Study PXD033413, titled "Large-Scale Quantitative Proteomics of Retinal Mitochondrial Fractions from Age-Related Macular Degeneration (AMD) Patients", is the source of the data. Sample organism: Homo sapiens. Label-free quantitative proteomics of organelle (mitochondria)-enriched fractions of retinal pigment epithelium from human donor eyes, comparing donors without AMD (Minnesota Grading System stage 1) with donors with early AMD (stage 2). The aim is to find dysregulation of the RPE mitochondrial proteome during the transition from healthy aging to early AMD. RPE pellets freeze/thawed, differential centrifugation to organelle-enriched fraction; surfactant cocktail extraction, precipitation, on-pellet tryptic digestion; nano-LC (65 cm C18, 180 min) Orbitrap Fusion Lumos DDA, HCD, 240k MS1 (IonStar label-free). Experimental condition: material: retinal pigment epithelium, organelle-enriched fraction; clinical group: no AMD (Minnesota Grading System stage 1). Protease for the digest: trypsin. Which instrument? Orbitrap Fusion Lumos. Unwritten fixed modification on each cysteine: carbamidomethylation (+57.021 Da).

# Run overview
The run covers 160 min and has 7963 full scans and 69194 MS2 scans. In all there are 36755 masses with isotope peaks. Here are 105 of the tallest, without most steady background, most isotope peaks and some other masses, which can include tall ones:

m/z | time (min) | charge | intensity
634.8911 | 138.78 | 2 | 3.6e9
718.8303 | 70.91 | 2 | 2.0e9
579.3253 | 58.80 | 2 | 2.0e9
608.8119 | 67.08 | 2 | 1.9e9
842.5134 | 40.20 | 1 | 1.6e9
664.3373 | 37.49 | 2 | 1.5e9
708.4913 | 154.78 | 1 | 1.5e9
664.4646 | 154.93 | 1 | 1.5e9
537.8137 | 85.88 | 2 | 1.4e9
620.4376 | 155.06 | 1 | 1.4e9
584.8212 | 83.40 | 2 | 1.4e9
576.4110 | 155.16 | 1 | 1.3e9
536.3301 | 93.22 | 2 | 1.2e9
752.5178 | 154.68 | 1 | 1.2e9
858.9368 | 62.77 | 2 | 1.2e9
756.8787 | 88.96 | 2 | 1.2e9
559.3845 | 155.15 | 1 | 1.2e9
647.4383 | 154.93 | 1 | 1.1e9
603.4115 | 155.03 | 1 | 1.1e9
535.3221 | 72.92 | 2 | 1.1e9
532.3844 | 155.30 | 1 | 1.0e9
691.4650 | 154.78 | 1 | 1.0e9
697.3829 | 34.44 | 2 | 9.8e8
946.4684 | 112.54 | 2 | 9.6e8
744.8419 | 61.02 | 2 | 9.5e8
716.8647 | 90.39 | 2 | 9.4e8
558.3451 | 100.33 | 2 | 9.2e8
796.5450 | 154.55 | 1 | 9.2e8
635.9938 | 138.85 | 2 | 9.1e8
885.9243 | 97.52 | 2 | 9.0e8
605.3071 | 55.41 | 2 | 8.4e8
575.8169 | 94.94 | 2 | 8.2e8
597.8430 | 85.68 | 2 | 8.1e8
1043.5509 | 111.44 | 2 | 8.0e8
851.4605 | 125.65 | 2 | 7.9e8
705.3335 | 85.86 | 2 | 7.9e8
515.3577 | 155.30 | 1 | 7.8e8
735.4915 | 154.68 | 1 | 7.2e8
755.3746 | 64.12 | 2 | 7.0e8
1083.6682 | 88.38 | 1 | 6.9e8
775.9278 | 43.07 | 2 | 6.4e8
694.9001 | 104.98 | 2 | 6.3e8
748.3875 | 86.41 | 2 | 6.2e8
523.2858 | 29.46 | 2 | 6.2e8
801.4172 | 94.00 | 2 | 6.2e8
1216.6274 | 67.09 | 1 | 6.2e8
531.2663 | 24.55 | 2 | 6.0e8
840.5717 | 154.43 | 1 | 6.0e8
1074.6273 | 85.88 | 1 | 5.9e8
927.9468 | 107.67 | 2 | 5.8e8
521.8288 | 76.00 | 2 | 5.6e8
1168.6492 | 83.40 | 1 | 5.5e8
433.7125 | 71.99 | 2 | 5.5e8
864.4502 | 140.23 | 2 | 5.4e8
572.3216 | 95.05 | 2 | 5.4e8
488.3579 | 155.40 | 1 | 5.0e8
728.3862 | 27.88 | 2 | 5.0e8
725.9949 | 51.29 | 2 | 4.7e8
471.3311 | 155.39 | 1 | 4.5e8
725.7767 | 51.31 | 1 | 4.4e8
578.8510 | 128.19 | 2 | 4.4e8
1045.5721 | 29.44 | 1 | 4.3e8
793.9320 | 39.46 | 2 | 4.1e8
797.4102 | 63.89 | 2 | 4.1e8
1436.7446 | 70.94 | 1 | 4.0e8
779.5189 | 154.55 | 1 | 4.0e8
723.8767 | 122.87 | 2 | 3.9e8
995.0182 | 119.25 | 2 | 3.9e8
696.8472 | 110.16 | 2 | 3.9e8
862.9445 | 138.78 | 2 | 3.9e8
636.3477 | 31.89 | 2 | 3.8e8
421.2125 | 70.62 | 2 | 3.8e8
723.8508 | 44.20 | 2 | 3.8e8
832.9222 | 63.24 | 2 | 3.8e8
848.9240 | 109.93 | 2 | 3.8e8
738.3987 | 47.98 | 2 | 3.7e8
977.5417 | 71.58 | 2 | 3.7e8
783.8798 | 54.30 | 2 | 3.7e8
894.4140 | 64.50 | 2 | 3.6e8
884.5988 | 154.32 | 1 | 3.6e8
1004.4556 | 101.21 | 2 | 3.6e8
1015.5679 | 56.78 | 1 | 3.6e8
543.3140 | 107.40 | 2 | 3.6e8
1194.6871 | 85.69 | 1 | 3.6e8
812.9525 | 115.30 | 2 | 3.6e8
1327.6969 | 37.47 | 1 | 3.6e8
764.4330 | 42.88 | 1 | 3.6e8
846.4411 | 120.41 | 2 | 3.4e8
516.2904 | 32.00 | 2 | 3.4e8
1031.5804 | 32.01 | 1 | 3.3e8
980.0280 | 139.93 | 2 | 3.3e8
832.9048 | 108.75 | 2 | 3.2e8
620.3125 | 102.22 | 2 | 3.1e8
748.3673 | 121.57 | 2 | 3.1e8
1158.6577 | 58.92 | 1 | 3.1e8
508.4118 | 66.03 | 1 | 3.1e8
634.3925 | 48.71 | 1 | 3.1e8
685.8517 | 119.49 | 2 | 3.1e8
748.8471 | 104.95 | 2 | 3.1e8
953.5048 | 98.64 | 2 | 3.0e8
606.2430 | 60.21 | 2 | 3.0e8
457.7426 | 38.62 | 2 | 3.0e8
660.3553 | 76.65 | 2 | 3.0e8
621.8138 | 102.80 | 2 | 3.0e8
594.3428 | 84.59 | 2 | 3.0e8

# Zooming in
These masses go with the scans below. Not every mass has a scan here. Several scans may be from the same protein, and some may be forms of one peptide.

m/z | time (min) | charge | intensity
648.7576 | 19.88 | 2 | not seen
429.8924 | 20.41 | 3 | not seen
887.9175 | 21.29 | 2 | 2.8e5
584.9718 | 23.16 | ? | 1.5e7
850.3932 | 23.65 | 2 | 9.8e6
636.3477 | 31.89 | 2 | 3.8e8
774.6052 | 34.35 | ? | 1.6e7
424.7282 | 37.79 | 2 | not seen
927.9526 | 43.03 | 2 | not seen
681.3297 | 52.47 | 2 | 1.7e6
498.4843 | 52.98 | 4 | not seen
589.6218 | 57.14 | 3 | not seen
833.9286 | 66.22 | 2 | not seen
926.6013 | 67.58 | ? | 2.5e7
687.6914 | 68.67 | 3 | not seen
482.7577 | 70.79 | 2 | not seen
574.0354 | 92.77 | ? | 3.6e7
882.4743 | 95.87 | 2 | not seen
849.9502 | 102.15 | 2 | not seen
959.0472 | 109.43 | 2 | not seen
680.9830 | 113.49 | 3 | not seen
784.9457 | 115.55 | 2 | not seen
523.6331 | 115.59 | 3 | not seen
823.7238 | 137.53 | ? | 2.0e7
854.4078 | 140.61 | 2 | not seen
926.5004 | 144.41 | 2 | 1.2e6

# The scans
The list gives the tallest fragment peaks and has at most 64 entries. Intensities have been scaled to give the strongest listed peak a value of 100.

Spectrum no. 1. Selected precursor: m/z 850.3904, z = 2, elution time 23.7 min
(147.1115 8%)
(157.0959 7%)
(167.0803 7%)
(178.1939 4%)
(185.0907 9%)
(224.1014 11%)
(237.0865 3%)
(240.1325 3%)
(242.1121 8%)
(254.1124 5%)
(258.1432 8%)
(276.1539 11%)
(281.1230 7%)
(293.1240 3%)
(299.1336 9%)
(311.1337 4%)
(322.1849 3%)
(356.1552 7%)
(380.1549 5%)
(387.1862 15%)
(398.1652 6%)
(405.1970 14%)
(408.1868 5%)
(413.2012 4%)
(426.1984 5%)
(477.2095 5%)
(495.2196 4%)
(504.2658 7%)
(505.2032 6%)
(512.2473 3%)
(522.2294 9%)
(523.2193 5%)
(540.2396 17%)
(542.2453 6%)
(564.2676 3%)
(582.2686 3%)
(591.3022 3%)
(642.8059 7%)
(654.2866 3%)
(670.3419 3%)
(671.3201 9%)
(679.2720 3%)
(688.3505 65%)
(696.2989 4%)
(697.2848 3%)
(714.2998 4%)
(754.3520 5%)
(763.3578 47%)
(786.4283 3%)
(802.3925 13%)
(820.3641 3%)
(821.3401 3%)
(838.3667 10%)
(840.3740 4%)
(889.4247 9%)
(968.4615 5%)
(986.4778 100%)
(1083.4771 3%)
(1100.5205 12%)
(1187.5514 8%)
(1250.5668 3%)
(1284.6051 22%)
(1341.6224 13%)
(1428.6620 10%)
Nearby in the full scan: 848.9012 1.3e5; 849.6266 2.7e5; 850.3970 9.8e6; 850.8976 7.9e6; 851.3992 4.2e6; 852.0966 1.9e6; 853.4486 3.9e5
Marked peaks:
147.1115 y1
157.0959 int. SP-CO
167.0803 int. SP-H2O
185.0907 int. SP
224.1014 int. PSG-H2O
242.1121 int. PSG
254.1124 b3-H2O
258.1432 y2-H2O
276.1539 y2
281.1230 int. PSN-H2O
299.1336 int. PSN
356.1552 int. GPSN
387.1862 y3-H2O
398.1652 b5-H2O
405.1970 y3
413.2012 int. PSVE
426.1984 int. PSGPS
495.2196 b6-H2O
504.2658 y4
540.2396 int. PSGPSN
542.2453 y10-NH3^2+
591.3022 y5
642.8059 y12^2+
670.3419 y6-H2O
671.3201 y13^2+
688.3505 y6
696.2989 b8-H2O
714.2998 b8
754.3520 y15-H2O^2+
763.3578 y15^2+
802.3925 y7
889.4247 y8
968.4615 y9-H2O
986.4778 y9
1100.5205 y10
1187.5514 y11
1284.6051 y12
1341.6224 y13
1428.6620 y14
Proposed sequence: SSPSGPSNPSNPSVEEK, probability 0.99
Source protein: BRI3-binding protein (BRI3BP, Q8WY22)

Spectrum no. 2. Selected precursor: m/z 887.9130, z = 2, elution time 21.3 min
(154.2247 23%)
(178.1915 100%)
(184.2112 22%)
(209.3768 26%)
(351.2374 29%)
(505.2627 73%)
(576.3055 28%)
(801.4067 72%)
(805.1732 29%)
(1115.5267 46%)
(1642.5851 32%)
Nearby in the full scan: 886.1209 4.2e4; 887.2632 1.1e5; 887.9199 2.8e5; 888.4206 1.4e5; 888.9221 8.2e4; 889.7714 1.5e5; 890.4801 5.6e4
Marked peaks:
505.2627 y5
576.3055 y6
801.4067 y8
1115.5267 y11
Proposed sequence: EASQ[+0.9840]SRGQEPQAPSSSK, probability 0.45; EASQSRGQ[+0.9840]EPQAPSSSK, probability 0.35
Source protein: Protein phosphatase 1 regulatory subunit 12C (PPP1R12C, Q9BZL4), if the peptide is right

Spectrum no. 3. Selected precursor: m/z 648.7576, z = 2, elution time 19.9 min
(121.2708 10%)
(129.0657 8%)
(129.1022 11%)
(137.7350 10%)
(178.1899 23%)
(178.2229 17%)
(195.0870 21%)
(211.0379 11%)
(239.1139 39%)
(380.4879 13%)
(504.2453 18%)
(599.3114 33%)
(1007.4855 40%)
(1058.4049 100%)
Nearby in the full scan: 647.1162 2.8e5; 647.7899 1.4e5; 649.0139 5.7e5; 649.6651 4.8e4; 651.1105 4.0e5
Marked peaks:
239.1139 b2
1058.4049 y8
Proposed sequence: THPESCSYCR, probability 0.60
Source protein: Protein hinderin (KIAA1328, Q86T90), if the peptide is right

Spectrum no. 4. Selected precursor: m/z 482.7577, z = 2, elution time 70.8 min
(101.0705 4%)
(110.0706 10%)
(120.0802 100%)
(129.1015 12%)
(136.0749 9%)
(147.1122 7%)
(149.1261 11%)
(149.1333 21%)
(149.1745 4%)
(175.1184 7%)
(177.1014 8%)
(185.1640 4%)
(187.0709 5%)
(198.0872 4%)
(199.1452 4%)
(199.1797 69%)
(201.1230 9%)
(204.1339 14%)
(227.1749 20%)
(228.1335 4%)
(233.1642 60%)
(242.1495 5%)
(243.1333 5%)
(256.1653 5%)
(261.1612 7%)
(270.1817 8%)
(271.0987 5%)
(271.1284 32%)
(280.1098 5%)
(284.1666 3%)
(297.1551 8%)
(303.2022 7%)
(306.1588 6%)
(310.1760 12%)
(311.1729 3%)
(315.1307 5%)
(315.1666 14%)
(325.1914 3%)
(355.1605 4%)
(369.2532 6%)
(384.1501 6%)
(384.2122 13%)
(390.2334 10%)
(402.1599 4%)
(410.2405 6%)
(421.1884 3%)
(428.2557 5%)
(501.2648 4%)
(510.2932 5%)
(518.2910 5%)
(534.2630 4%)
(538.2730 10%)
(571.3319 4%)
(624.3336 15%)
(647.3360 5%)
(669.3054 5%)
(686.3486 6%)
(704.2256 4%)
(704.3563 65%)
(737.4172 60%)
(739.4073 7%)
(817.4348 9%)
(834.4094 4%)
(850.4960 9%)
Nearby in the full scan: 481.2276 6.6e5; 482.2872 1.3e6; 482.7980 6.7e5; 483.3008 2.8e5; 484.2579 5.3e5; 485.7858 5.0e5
Marked peaks:
101.0705 Q immonium
120.0802 F immonium
129.1015 y1-H2O
147.1122 y1
204.1339 y2
233.1642 a2
261.1612 b2
303.2022 y3
315.1307 int. GEQ
315.1666 y6-H2O^2+
390.2334 y4
402.1599 int. GEQS
501.2648 y5-NH3
518.2910 y5
647.3360 y6
686.3486 y7-H2O
704.3563 y7
817.4348 y8
Proposed sequence: FLGEQSVGK, probability 0.99
Source protein: Ras-related protein Rab-6A (RAB6A, P20340) (or a close relative)

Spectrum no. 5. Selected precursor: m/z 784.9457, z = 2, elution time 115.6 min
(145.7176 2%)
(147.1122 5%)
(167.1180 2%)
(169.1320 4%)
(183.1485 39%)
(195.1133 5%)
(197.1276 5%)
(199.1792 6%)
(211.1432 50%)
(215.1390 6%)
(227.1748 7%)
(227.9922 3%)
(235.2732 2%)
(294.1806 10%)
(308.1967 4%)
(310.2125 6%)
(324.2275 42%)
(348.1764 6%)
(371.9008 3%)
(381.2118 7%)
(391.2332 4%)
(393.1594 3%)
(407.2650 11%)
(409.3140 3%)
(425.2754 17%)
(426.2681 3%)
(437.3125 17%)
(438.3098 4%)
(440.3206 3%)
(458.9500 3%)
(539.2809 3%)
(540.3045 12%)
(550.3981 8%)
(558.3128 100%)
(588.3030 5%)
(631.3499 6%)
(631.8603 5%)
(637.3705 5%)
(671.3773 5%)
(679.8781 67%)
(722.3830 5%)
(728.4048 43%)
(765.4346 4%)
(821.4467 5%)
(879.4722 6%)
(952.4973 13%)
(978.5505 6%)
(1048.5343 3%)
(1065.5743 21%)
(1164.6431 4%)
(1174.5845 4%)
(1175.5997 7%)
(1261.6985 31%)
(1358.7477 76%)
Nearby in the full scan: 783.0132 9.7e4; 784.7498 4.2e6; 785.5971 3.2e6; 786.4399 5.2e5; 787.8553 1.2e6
Marked peaks:
147.1122 y1
167.1180 int. PP-CO
169.1320 int. PV-CO
183.1485 a2
195.1133 int. PP
197.1276 int. PV
211.1432 b2
294.1806 y2
308.1967 b3
310.2125 int. PVI
381.2118 y3
391.2332 int. PPPV
407.2650 int. PPVI
631.3499 y11^2+
637.3705 int. PPVIMV
679.8781 y12^2+
722.3830 y6
728.4048 y13^2+
821.4467 y7
952.4973 y8
1065.5743 y9
1164.6431 y10
1261.6985 y11
1358.7477 y12
Proposed sequence: IPPPVIMVQNVSFK, probability 0.99
Source protein: ATP-binding cassette sub-family F member 2 (ABCF2, Q9UG63)

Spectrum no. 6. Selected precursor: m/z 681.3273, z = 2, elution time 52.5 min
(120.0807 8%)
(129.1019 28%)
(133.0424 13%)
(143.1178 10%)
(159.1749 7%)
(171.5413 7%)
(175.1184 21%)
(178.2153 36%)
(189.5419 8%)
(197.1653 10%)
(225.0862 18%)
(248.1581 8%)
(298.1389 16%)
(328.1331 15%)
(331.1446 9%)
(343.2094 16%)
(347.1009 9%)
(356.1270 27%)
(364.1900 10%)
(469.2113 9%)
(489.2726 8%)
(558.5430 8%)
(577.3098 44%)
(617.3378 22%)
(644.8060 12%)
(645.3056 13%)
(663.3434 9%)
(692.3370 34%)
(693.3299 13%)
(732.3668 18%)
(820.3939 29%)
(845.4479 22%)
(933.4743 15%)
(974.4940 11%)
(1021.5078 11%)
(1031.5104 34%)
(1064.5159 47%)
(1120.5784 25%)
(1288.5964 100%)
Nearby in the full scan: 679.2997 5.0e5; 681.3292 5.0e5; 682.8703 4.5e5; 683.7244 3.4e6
Marked peaks:
133.0424 C(cam) immonium
143.1178 a2
175.1184 y1
331.1446 b3
347.1009 int. CGE
489.2726 y4
617.3378 y5
732.3668 y6
845.4479 y7
974.4940 y8
1031.5104 y9
Proposed sequence: GLCGELDQNLSR, probability 0.99
Source protein: Clusterin-like protein 1 (CLUL1, Q15846)

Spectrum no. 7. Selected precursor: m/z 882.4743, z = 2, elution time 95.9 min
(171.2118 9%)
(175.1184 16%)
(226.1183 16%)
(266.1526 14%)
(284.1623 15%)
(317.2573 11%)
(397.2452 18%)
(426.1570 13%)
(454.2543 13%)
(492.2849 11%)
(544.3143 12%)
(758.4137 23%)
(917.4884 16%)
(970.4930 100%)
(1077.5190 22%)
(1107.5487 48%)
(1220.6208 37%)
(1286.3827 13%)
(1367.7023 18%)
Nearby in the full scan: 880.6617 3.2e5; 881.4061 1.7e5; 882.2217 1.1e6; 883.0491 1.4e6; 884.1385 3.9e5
Marked peaks:
175.1184 y1
266.1526 b3-H2O
284.1623 b3
397.2452 b4
544.3143 b5
758.4137 y8
970.4930 y10
1107.5487 y11
1220.6208 y12
1367.7023 y13
Proposed sequence: PSVLFLHPDLGVGGAER, probability 0.90
Source protein: Alpha-1,3/1,6-mannosyltransferase ALG2 (ALG2, Q9H553)

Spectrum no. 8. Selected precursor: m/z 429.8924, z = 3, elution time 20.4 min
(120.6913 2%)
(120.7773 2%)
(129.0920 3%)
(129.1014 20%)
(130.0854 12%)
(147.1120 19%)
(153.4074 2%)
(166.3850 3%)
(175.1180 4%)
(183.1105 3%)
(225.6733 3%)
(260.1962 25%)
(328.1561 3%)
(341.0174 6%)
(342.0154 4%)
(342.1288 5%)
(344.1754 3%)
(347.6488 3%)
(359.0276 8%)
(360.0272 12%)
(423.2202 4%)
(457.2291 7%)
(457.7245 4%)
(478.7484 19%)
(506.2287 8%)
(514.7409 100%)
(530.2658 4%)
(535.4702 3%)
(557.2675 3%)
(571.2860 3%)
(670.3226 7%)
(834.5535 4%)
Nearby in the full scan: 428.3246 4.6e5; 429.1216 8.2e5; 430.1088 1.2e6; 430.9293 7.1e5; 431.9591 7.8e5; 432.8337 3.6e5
Marked peaks:
129.1014 y1-H2O
130.0854 y1-NH3
147.1120 y1
260.1962 y2
342.1288 int. PED
344.1754 b6^2+
457.2291 b8^2+
457.7245 y8-NH3^2+
506.2287 b9-NH3^2+
514.7409 b9^2+
571.2860 b10^2+
670.3226 b6-NH3
Proposed sequence: RAESSRPEDIK, probability 0.90
Source protein: Protein FAM13A (FAM13A, O94988)

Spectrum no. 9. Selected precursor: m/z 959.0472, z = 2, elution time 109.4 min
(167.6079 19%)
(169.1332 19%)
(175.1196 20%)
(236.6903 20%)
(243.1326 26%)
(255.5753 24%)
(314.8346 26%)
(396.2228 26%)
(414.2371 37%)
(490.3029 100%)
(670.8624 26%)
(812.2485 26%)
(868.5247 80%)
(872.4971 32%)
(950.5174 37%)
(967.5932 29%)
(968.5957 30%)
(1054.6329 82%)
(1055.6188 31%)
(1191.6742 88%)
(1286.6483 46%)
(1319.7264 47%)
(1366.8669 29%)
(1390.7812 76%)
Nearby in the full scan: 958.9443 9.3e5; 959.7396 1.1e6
Marked peaks:
175.1196 y1
243.1326 int. LE
396.2228 b5-H2O
414.2371 b5
868.5247 y7
950.5174 b10
967.5932 y8
968.5957 y8 13C
1054.6329 y9
1191.6742 y10
1319.7264 y11
1390.7812 y12
Proposed sequence: SLAAALAQHSVPLQLELR, probability 0.90
Source protein: Tumor necrosis factor receptor type 1-associated DEATH domain protein (TRADD, Q15628)

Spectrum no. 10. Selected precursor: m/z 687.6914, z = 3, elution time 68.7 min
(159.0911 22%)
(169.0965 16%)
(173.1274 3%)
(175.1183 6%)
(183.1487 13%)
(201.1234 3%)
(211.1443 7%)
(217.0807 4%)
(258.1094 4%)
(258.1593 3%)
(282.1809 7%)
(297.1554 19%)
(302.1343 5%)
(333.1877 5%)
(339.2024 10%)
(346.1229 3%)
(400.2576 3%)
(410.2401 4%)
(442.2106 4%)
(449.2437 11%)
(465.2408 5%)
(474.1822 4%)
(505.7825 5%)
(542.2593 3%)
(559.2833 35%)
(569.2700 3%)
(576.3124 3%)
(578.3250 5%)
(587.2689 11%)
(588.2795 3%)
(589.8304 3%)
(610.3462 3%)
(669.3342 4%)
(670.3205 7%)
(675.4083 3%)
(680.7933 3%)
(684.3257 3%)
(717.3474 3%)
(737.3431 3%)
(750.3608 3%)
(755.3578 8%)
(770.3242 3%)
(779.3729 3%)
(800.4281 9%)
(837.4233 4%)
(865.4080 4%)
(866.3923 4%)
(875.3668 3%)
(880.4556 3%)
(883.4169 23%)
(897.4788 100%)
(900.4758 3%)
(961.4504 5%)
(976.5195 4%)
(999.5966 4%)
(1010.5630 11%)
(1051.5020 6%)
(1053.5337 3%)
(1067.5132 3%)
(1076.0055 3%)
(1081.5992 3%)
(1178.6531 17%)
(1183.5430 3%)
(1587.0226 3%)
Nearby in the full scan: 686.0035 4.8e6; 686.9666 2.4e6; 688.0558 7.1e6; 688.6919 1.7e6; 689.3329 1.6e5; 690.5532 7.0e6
Marked peaks:
175.1183 y1
880.4556 y7
897.4788 b8
1010.5630 b9
1051.5020 y9
Proposed sequence: [-17.0265]-QM[+15.9949]LEVILAIGNFMNKGQR, probability 0.40; M[+15.9949]AAAGPSTRASSAAAAAALSRR, probability 0.10
Source protein: Disheveled-associated activator of morphogenesis 2 (DAAM2, Q86T65), if the peptide is right

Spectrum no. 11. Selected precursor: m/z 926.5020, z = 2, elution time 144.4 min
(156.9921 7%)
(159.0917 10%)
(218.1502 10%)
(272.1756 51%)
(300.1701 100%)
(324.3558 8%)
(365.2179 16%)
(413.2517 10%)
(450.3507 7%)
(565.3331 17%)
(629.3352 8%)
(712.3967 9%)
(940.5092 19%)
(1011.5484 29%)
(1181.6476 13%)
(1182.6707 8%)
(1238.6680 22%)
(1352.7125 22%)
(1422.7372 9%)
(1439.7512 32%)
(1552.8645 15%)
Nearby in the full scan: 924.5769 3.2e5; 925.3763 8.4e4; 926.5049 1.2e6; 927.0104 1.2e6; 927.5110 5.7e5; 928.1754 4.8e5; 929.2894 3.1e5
Marked peaks:
159.0917 W immonium
218.1502 y2
272.1756 a2
300.1701 b2
365.2179 y3
413.2517 b3
565.3331 y5
712.3967 y6
940.5092 y8
1011.5484 y9
1181.6476 y11
1238.6680 y12
1352.7125 y13
1422.7372 y14-NH3
1439.7512 y14
1552.8645 y15
Proposed sequence: LWISNGGLADIFTVFAK, probability 0.99
Source protein: Very long-chain specific acyl-CoA dehydrogenase, mitochondrial (ACADVL, P49748)

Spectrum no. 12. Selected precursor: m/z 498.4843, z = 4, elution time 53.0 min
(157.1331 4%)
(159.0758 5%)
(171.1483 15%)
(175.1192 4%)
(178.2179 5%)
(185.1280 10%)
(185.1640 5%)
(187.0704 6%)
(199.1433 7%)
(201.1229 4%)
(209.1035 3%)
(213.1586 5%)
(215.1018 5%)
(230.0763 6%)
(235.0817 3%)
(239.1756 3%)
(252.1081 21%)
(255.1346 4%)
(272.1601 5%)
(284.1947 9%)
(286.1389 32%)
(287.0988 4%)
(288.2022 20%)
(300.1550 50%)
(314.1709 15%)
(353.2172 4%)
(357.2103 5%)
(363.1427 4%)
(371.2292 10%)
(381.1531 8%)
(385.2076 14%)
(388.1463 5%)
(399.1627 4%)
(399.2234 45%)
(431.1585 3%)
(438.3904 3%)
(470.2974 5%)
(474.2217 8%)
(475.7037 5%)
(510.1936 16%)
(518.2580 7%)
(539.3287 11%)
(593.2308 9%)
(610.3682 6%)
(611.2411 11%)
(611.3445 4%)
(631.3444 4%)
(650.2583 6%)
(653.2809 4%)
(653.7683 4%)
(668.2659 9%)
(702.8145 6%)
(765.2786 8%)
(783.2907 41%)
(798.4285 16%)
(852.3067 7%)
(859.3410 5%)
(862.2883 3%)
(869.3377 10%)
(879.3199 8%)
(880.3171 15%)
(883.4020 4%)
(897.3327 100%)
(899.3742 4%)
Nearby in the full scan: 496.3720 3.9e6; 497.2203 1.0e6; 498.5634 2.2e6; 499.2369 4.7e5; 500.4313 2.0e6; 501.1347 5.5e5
Marked peaks:
175.1192 y1
209.1035 b2
288.2022 y2
474.2217 b4
518.2580 y4
631.3444 y5
653.2809 y10^2+
702.8145 y11^2+
883.4020 y14-NH3^2+
Proposed sequence: AHQHLVDFDCHLDDIR, probability 0.90
Source protein: ER membrane protein complex subunit 9 (EMC9, Q9Y3B6)

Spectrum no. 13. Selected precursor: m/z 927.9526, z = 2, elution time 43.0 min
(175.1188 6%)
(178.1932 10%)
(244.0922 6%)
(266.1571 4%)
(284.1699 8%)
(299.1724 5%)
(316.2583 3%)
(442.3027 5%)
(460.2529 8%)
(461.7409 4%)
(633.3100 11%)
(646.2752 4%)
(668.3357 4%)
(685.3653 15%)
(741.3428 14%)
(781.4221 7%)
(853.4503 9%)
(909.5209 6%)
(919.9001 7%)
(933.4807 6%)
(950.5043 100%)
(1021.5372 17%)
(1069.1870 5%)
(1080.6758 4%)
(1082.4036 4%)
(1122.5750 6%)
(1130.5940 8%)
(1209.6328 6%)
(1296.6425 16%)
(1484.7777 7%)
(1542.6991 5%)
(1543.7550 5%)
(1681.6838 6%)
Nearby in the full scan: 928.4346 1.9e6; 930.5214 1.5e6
Marked peaks:
175.1188 y1
244.0922 int. QD
460.2529 y4
646.2752 b6
668.3357 y6-NH3
685.3653 y6
853.4503 y8
933.4807 y9-NH3
950.5043 y9
1021.5372 y10
1122.5750 y11
1209.6328 y12
1296.6425 y13
1542.6991 y15
Proposed sequence: ALQDMSSTAPPAPQPSTR, probability 0.99
Source protein: Phosphatidylinositol 3,4,5-trisphosphate 5-phosphatase 2 (INPPL1, O15357)

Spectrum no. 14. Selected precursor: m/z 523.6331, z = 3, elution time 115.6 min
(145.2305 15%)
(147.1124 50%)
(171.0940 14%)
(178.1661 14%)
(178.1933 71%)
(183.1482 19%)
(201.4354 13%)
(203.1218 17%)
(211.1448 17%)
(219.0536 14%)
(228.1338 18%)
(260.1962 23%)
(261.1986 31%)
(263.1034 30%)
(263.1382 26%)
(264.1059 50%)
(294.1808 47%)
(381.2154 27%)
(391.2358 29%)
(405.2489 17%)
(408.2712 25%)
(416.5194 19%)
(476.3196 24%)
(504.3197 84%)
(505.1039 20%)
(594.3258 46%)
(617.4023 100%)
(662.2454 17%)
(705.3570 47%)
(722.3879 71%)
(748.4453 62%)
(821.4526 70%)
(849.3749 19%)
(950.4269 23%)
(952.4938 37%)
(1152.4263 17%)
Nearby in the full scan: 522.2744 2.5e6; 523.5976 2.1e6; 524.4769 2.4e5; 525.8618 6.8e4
Same neutral mass as scan 5, at another charge and at about the same time. Recurring here: scan 5's b2, y1, y2, y3, y6, y7 and y8.
Marked peaks:
147.1124 y1
183.1482 a2
211.1448 b2
228.1338 int. VQ
294.1808 y2
381.2154 y3
391.2358 int. PPPV
405.2489 b4
504.3197 b5
594.3258 y5
617.4023 b6
705.3570 y6-NH3
722.3879 y6
748.4453 b7
821.4526 y7
952.4938 y8
Proposed sequence: IPPPVIMVQNVSFK, probability 0.99
Source protein: ATP-binding cassette sub-family F member 2 (ABCF2, Q9UG63)

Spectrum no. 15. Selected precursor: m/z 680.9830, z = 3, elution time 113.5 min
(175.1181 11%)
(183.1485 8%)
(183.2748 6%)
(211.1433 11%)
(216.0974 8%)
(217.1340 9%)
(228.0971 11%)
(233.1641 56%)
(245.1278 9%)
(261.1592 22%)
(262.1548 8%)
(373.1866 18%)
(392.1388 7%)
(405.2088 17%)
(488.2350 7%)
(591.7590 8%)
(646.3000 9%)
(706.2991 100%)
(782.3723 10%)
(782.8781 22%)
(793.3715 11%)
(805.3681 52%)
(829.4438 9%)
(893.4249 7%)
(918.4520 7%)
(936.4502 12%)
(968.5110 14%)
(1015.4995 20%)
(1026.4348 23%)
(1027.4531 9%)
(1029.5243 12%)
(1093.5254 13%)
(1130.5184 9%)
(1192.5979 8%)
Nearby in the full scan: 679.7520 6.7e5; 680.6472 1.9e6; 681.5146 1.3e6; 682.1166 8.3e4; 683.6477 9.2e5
Marked peaks:
175.1181 y1
183.1485 int. PL-CO
211.1433 int. PL
233.1641 a2
261.1592 b2
405.2088 y3
706.2991 y6
782.3723 b7
805.3681 y7
918.4520 y8
1015.4995 y9
1026.4348 b9
1130.5184 y10
Proposed sequence: LFSASEFEDPLVGEDTER, probability 0.99
Source protein: Squalene synthase (FDFT1, P37268)

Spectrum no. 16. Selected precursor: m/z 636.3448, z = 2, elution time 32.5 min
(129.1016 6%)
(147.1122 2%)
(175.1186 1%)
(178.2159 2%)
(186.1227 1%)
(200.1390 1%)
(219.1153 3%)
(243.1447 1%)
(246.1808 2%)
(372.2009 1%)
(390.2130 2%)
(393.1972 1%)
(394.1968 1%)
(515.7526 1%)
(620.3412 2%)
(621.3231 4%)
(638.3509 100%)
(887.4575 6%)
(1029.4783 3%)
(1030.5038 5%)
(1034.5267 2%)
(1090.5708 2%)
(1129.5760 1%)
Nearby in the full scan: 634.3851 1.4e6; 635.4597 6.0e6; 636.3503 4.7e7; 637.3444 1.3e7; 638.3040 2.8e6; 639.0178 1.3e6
Marked peaks: none made
Proposed sequence: no peptide assigned

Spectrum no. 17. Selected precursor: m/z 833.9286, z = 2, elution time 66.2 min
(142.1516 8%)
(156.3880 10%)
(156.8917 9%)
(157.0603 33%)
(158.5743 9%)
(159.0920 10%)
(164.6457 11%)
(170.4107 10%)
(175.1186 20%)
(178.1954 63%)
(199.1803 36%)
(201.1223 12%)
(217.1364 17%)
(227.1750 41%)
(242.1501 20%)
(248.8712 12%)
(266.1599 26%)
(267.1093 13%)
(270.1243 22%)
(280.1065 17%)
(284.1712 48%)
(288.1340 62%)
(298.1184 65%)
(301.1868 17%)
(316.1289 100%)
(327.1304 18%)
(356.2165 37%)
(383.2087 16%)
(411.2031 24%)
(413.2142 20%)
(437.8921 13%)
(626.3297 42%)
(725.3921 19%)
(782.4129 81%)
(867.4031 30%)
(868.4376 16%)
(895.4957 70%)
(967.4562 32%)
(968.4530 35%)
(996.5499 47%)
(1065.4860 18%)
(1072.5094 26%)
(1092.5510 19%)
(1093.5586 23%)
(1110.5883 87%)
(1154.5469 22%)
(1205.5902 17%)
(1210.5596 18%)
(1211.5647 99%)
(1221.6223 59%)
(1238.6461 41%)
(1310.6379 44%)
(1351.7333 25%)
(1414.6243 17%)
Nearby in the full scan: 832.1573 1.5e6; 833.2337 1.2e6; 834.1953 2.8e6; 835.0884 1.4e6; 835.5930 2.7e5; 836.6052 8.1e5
Marked peaks:
159.0920 W immonium
242.1501 int. IQ
266.1599 y2-H2O
267.1093 int. EH
284.1712 y2
288.1340 a2
298.1184 b2-H2O
316.1289 b2
411.2031 b3-H2O
413.2142 y3
626.3297 y5
725.3921 y6
782.4129 y7
895.4957 y8
996.5499 y9
1093.5586 y10-NH3
1110.5883 y10
1221.6223 y11-NH3
1238.6461 y11
1351.7333 y12
Proposed sequence: EWIQNTLGVNVEHK, probability 0.99
Source protein: Alkyldihydroxyacetonephosphate synthase, peroxisomal (AGPS, O00116)

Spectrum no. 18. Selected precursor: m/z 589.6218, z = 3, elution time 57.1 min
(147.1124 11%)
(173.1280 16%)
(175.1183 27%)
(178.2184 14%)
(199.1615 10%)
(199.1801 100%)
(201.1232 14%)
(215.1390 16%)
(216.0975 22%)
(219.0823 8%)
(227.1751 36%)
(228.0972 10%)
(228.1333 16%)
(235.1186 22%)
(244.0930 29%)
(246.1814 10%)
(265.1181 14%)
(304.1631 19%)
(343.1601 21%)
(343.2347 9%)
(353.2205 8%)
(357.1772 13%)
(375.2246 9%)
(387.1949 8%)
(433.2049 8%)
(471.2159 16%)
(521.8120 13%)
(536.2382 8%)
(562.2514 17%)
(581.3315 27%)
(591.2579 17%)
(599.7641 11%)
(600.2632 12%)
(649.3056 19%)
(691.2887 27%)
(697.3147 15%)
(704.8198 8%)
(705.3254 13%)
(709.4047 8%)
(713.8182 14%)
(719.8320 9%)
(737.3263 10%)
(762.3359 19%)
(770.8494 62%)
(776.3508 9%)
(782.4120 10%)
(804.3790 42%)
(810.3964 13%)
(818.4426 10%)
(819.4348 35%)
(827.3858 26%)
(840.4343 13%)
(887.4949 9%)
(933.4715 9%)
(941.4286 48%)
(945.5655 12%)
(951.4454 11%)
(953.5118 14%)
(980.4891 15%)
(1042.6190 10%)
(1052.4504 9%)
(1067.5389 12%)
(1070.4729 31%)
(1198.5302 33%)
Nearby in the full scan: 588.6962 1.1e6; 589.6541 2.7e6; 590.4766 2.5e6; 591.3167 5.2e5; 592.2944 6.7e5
Marked peaks:
175.1183 y1
199.1801 a2
216.0975 int. NE-CO
227.1751 b2
228.1333 int. LN
244.0930 int. NE
304.1631 y2
343.1601 int. NEV
357.1772 int. LNE
433.2049 y3
471.2159 y7^2+
562.2514 y4
591.2579 y9-NH3^2+
599.7641 y9^2+
600.2632 y9^2+ 13C
649.3056 y10^2+
691.2887 y5
704.8198 y11-H2O^2+
705.3254 y11-NH3^2+
713.8182 y11^2+
762.3359 y12-NH3^2+
770.8494 y12^2+
804.3790 y6
827.3858 y13^2+
941.4286 y7
1052.4504 y8-H2O
1070.4729 y8
1198.5302 y9
Proposed sequence: LLNEVQEHLEEEER, probability 0.99
Source protein: Clusterin-like protein 1 (CLUL1, Q15846)

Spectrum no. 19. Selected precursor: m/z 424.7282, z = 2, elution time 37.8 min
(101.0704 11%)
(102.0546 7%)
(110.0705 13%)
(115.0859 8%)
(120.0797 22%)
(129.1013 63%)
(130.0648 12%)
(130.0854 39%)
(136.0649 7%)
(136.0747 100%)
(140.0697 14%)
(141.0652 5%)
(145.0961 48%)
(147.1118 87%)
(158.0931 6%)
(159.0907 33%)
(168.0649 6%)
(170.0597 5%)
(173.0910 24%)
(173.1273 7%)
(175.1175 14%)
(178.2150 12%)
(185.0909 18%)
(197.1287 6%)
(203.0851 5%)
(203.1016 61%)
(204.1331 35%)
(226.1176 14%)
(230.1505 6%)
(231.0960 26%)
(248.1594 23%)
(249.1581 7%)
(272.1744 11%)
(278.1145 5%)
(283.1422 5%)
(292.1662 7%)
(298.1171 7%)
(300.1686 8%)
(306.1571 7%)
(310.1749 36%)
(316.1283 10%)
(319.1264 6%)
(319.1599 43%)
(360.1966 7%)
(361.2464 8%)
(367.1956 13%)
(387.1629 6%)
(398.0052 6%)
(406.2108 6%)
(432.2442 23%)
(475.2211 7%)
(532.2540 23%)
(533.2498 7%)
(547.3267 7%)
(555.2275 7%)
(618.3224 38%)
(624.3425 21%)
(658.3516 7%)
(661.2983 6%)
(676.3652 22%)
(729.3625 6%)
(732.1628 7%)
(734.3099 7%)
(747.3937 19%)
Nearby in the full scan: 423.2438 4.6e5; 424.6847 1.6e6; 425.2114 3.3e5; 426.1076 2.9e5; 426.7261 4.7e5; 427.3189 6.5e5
Marked peaks:
102.0546 E immonium
129.1013 y1-H2O
130.0854 y1-NH3
145.0961 a2
147.1118 y1
159.0907 W immonium
173.0910 b2
230.1505 y2-H2O
248.1594 y2
361.2464 y3
387.1629 int. AEW
547.3267 y4
658.3516 y5-H2O
676.3652 y5
747.3937 y6
Proposed sequence: TAEWLTK, probability 0.99
Source protein: Trafficking protein particle complex subunit 10 (TRAPPC10, P48553)

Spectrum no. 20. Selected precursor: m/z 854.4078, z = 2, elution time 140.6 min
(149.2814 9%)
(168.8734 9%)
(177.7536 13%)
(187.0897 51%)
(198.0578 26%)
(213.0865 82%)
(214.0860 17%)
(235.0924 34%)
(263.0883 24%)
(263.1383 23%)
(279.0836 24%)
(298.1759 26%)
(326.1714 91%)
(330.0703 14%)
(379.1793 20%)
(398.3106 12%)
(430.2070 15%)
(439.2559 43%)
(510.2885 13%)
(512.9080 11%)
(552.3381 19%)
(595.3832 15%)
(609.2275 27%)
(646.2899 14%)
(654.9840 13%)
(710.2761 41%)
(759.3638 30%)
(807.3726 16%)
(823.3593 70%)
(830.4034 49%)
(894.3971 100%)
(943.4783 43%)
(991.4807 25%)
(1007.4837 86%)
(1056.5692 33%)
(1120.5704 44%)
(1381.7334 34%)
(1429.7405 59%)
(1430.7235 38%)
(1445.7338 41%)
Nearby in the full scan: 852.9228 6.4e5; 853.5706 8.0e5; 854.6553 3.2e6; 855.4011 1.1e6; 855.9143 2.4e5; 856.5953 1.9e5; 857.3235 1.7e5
Marked peaks:
235.0924 a2
263.0883 b2
326.1714 int. PDI
379.1793 y3
430.2070 y4-CH4SO
439.2559 int. PDIL
552.3381 int. PDILL
609.2275 y5
710.2761 y6
759.3638 y7-CH4SO
823.3593 y7
830.4034 y8-CH4SO
894.3971 y8
943.4783 y9-CH4SO
1007.4837 y9
1056.5692 y10-CH4SO
1120.5704 y10
1381.7334 y13-CH4SO
1445.7338 y13
Proposed sequence: MMPDILLALTDDM[+15.9949]GR, probability 0.99
Source protein: Lecithin retinol acyltransferase (LRAT, O95237)

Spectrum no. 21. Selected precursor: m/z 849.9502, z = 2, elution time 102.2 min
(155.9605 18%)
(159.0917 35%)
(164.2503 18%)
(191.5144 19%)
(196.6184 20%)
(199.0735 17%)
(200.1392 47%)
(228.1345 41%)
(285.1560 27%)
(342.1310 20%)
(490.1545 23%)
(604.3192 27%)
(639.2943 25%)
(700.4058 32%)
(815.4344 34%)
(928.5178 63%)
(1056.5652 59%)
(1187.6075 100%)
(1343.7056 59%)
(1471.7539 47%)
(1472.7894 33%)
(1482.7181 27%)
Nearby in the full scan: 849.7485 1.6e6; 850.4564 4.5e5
Marked peaks:
200.1392 a2
228.1345 b2
285.1560 b3
700.4058 y6
815.4344 y7
928.5178 y8
1056.5652 y9
1187.6075 y10
1343.7056 y12
1471.7539 y14
Proposed sequence: NIGAGVMQIDIIQGNR, probability 0.99
Source protein: DmX-like protein 2 (DMXL2, Q8TDJ6)

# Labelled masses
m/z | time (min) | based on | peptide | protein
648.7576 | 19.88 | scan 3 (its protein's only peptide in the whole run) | THPESCSYCR (uncertain) | KIAA1328, if the peptide is right (rests on one peptide)
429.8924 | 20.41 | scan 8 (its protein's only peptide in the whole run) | RAESSRPEDIK | FAM13A (rests on one peptide)
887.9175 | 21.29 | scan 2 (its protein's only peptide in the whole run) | EASQ[+0.9840]SRGQEPQAPSSSK (only a guess) | PPP1R12C, if the peptide is right (rests on one peptide)
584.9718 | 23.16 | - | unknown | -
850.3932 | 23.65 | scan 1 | SSPSGPSNPSNPSVEEK | BRI3BP
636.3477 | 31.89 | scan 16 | unknown | -
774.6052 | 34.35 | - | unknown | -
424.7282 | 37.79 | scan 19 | TAEWLTK | TRAPPC10
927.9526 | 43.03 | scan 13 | ALQDMSSTAPPAPQPSTR | INPPL1
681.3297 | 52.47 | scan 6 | GLCGELDQNLSR | CLUL1
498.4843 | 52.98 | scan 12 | AHQHLVDFDCHLDDIR | EMC9
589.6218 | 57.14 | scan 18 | LLNEVQEHLEEEER | CLUL1
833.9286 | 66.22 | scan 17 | EWIQNTLGVNVEHK | AGPS
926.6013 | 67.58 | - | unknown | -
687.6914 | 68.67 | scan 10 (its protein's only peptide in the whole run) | [-17.0265]-QM[+15.9949]LEVILAIGNFMNKGQR (only a guess) | DAAM2, if the peptide is right (rests on one peptide)
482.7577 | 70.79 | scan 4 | FLGEQSVGK | RAB6A (or a close relative)
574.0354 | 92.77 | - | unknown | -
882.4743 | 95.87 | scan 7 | PSVLFLHPDLGVGGAER | ALG2
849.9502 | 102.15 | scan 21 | NIGAGVMQIDIIQGNR | DMXL2
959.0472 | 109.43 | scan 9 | SLAAALAQHSVPLQLELR | TRADD
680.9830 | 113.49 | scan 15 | LFSASEFEDPLVGEDTER | FDFT1
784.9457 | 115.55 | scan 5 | IPPPVIMVQNVSFK | ABCF2
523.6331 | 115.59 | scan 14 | IPPPVIMVQNVSFK | ABCF2
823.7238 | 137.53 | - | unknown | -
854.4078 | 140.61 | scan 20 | MMPDILLALTDDM[+15.9949]GR | LRAT
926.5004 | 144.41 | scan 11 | LWISNGGLADIFTVFAK | ACADVL

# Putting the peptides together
- Scans 6 and 18: 2 peptides of Clusterin-like protein 1 (CLUL1, Q15846). These scans cover residues 90-103 and 303-314 of its 466 residues.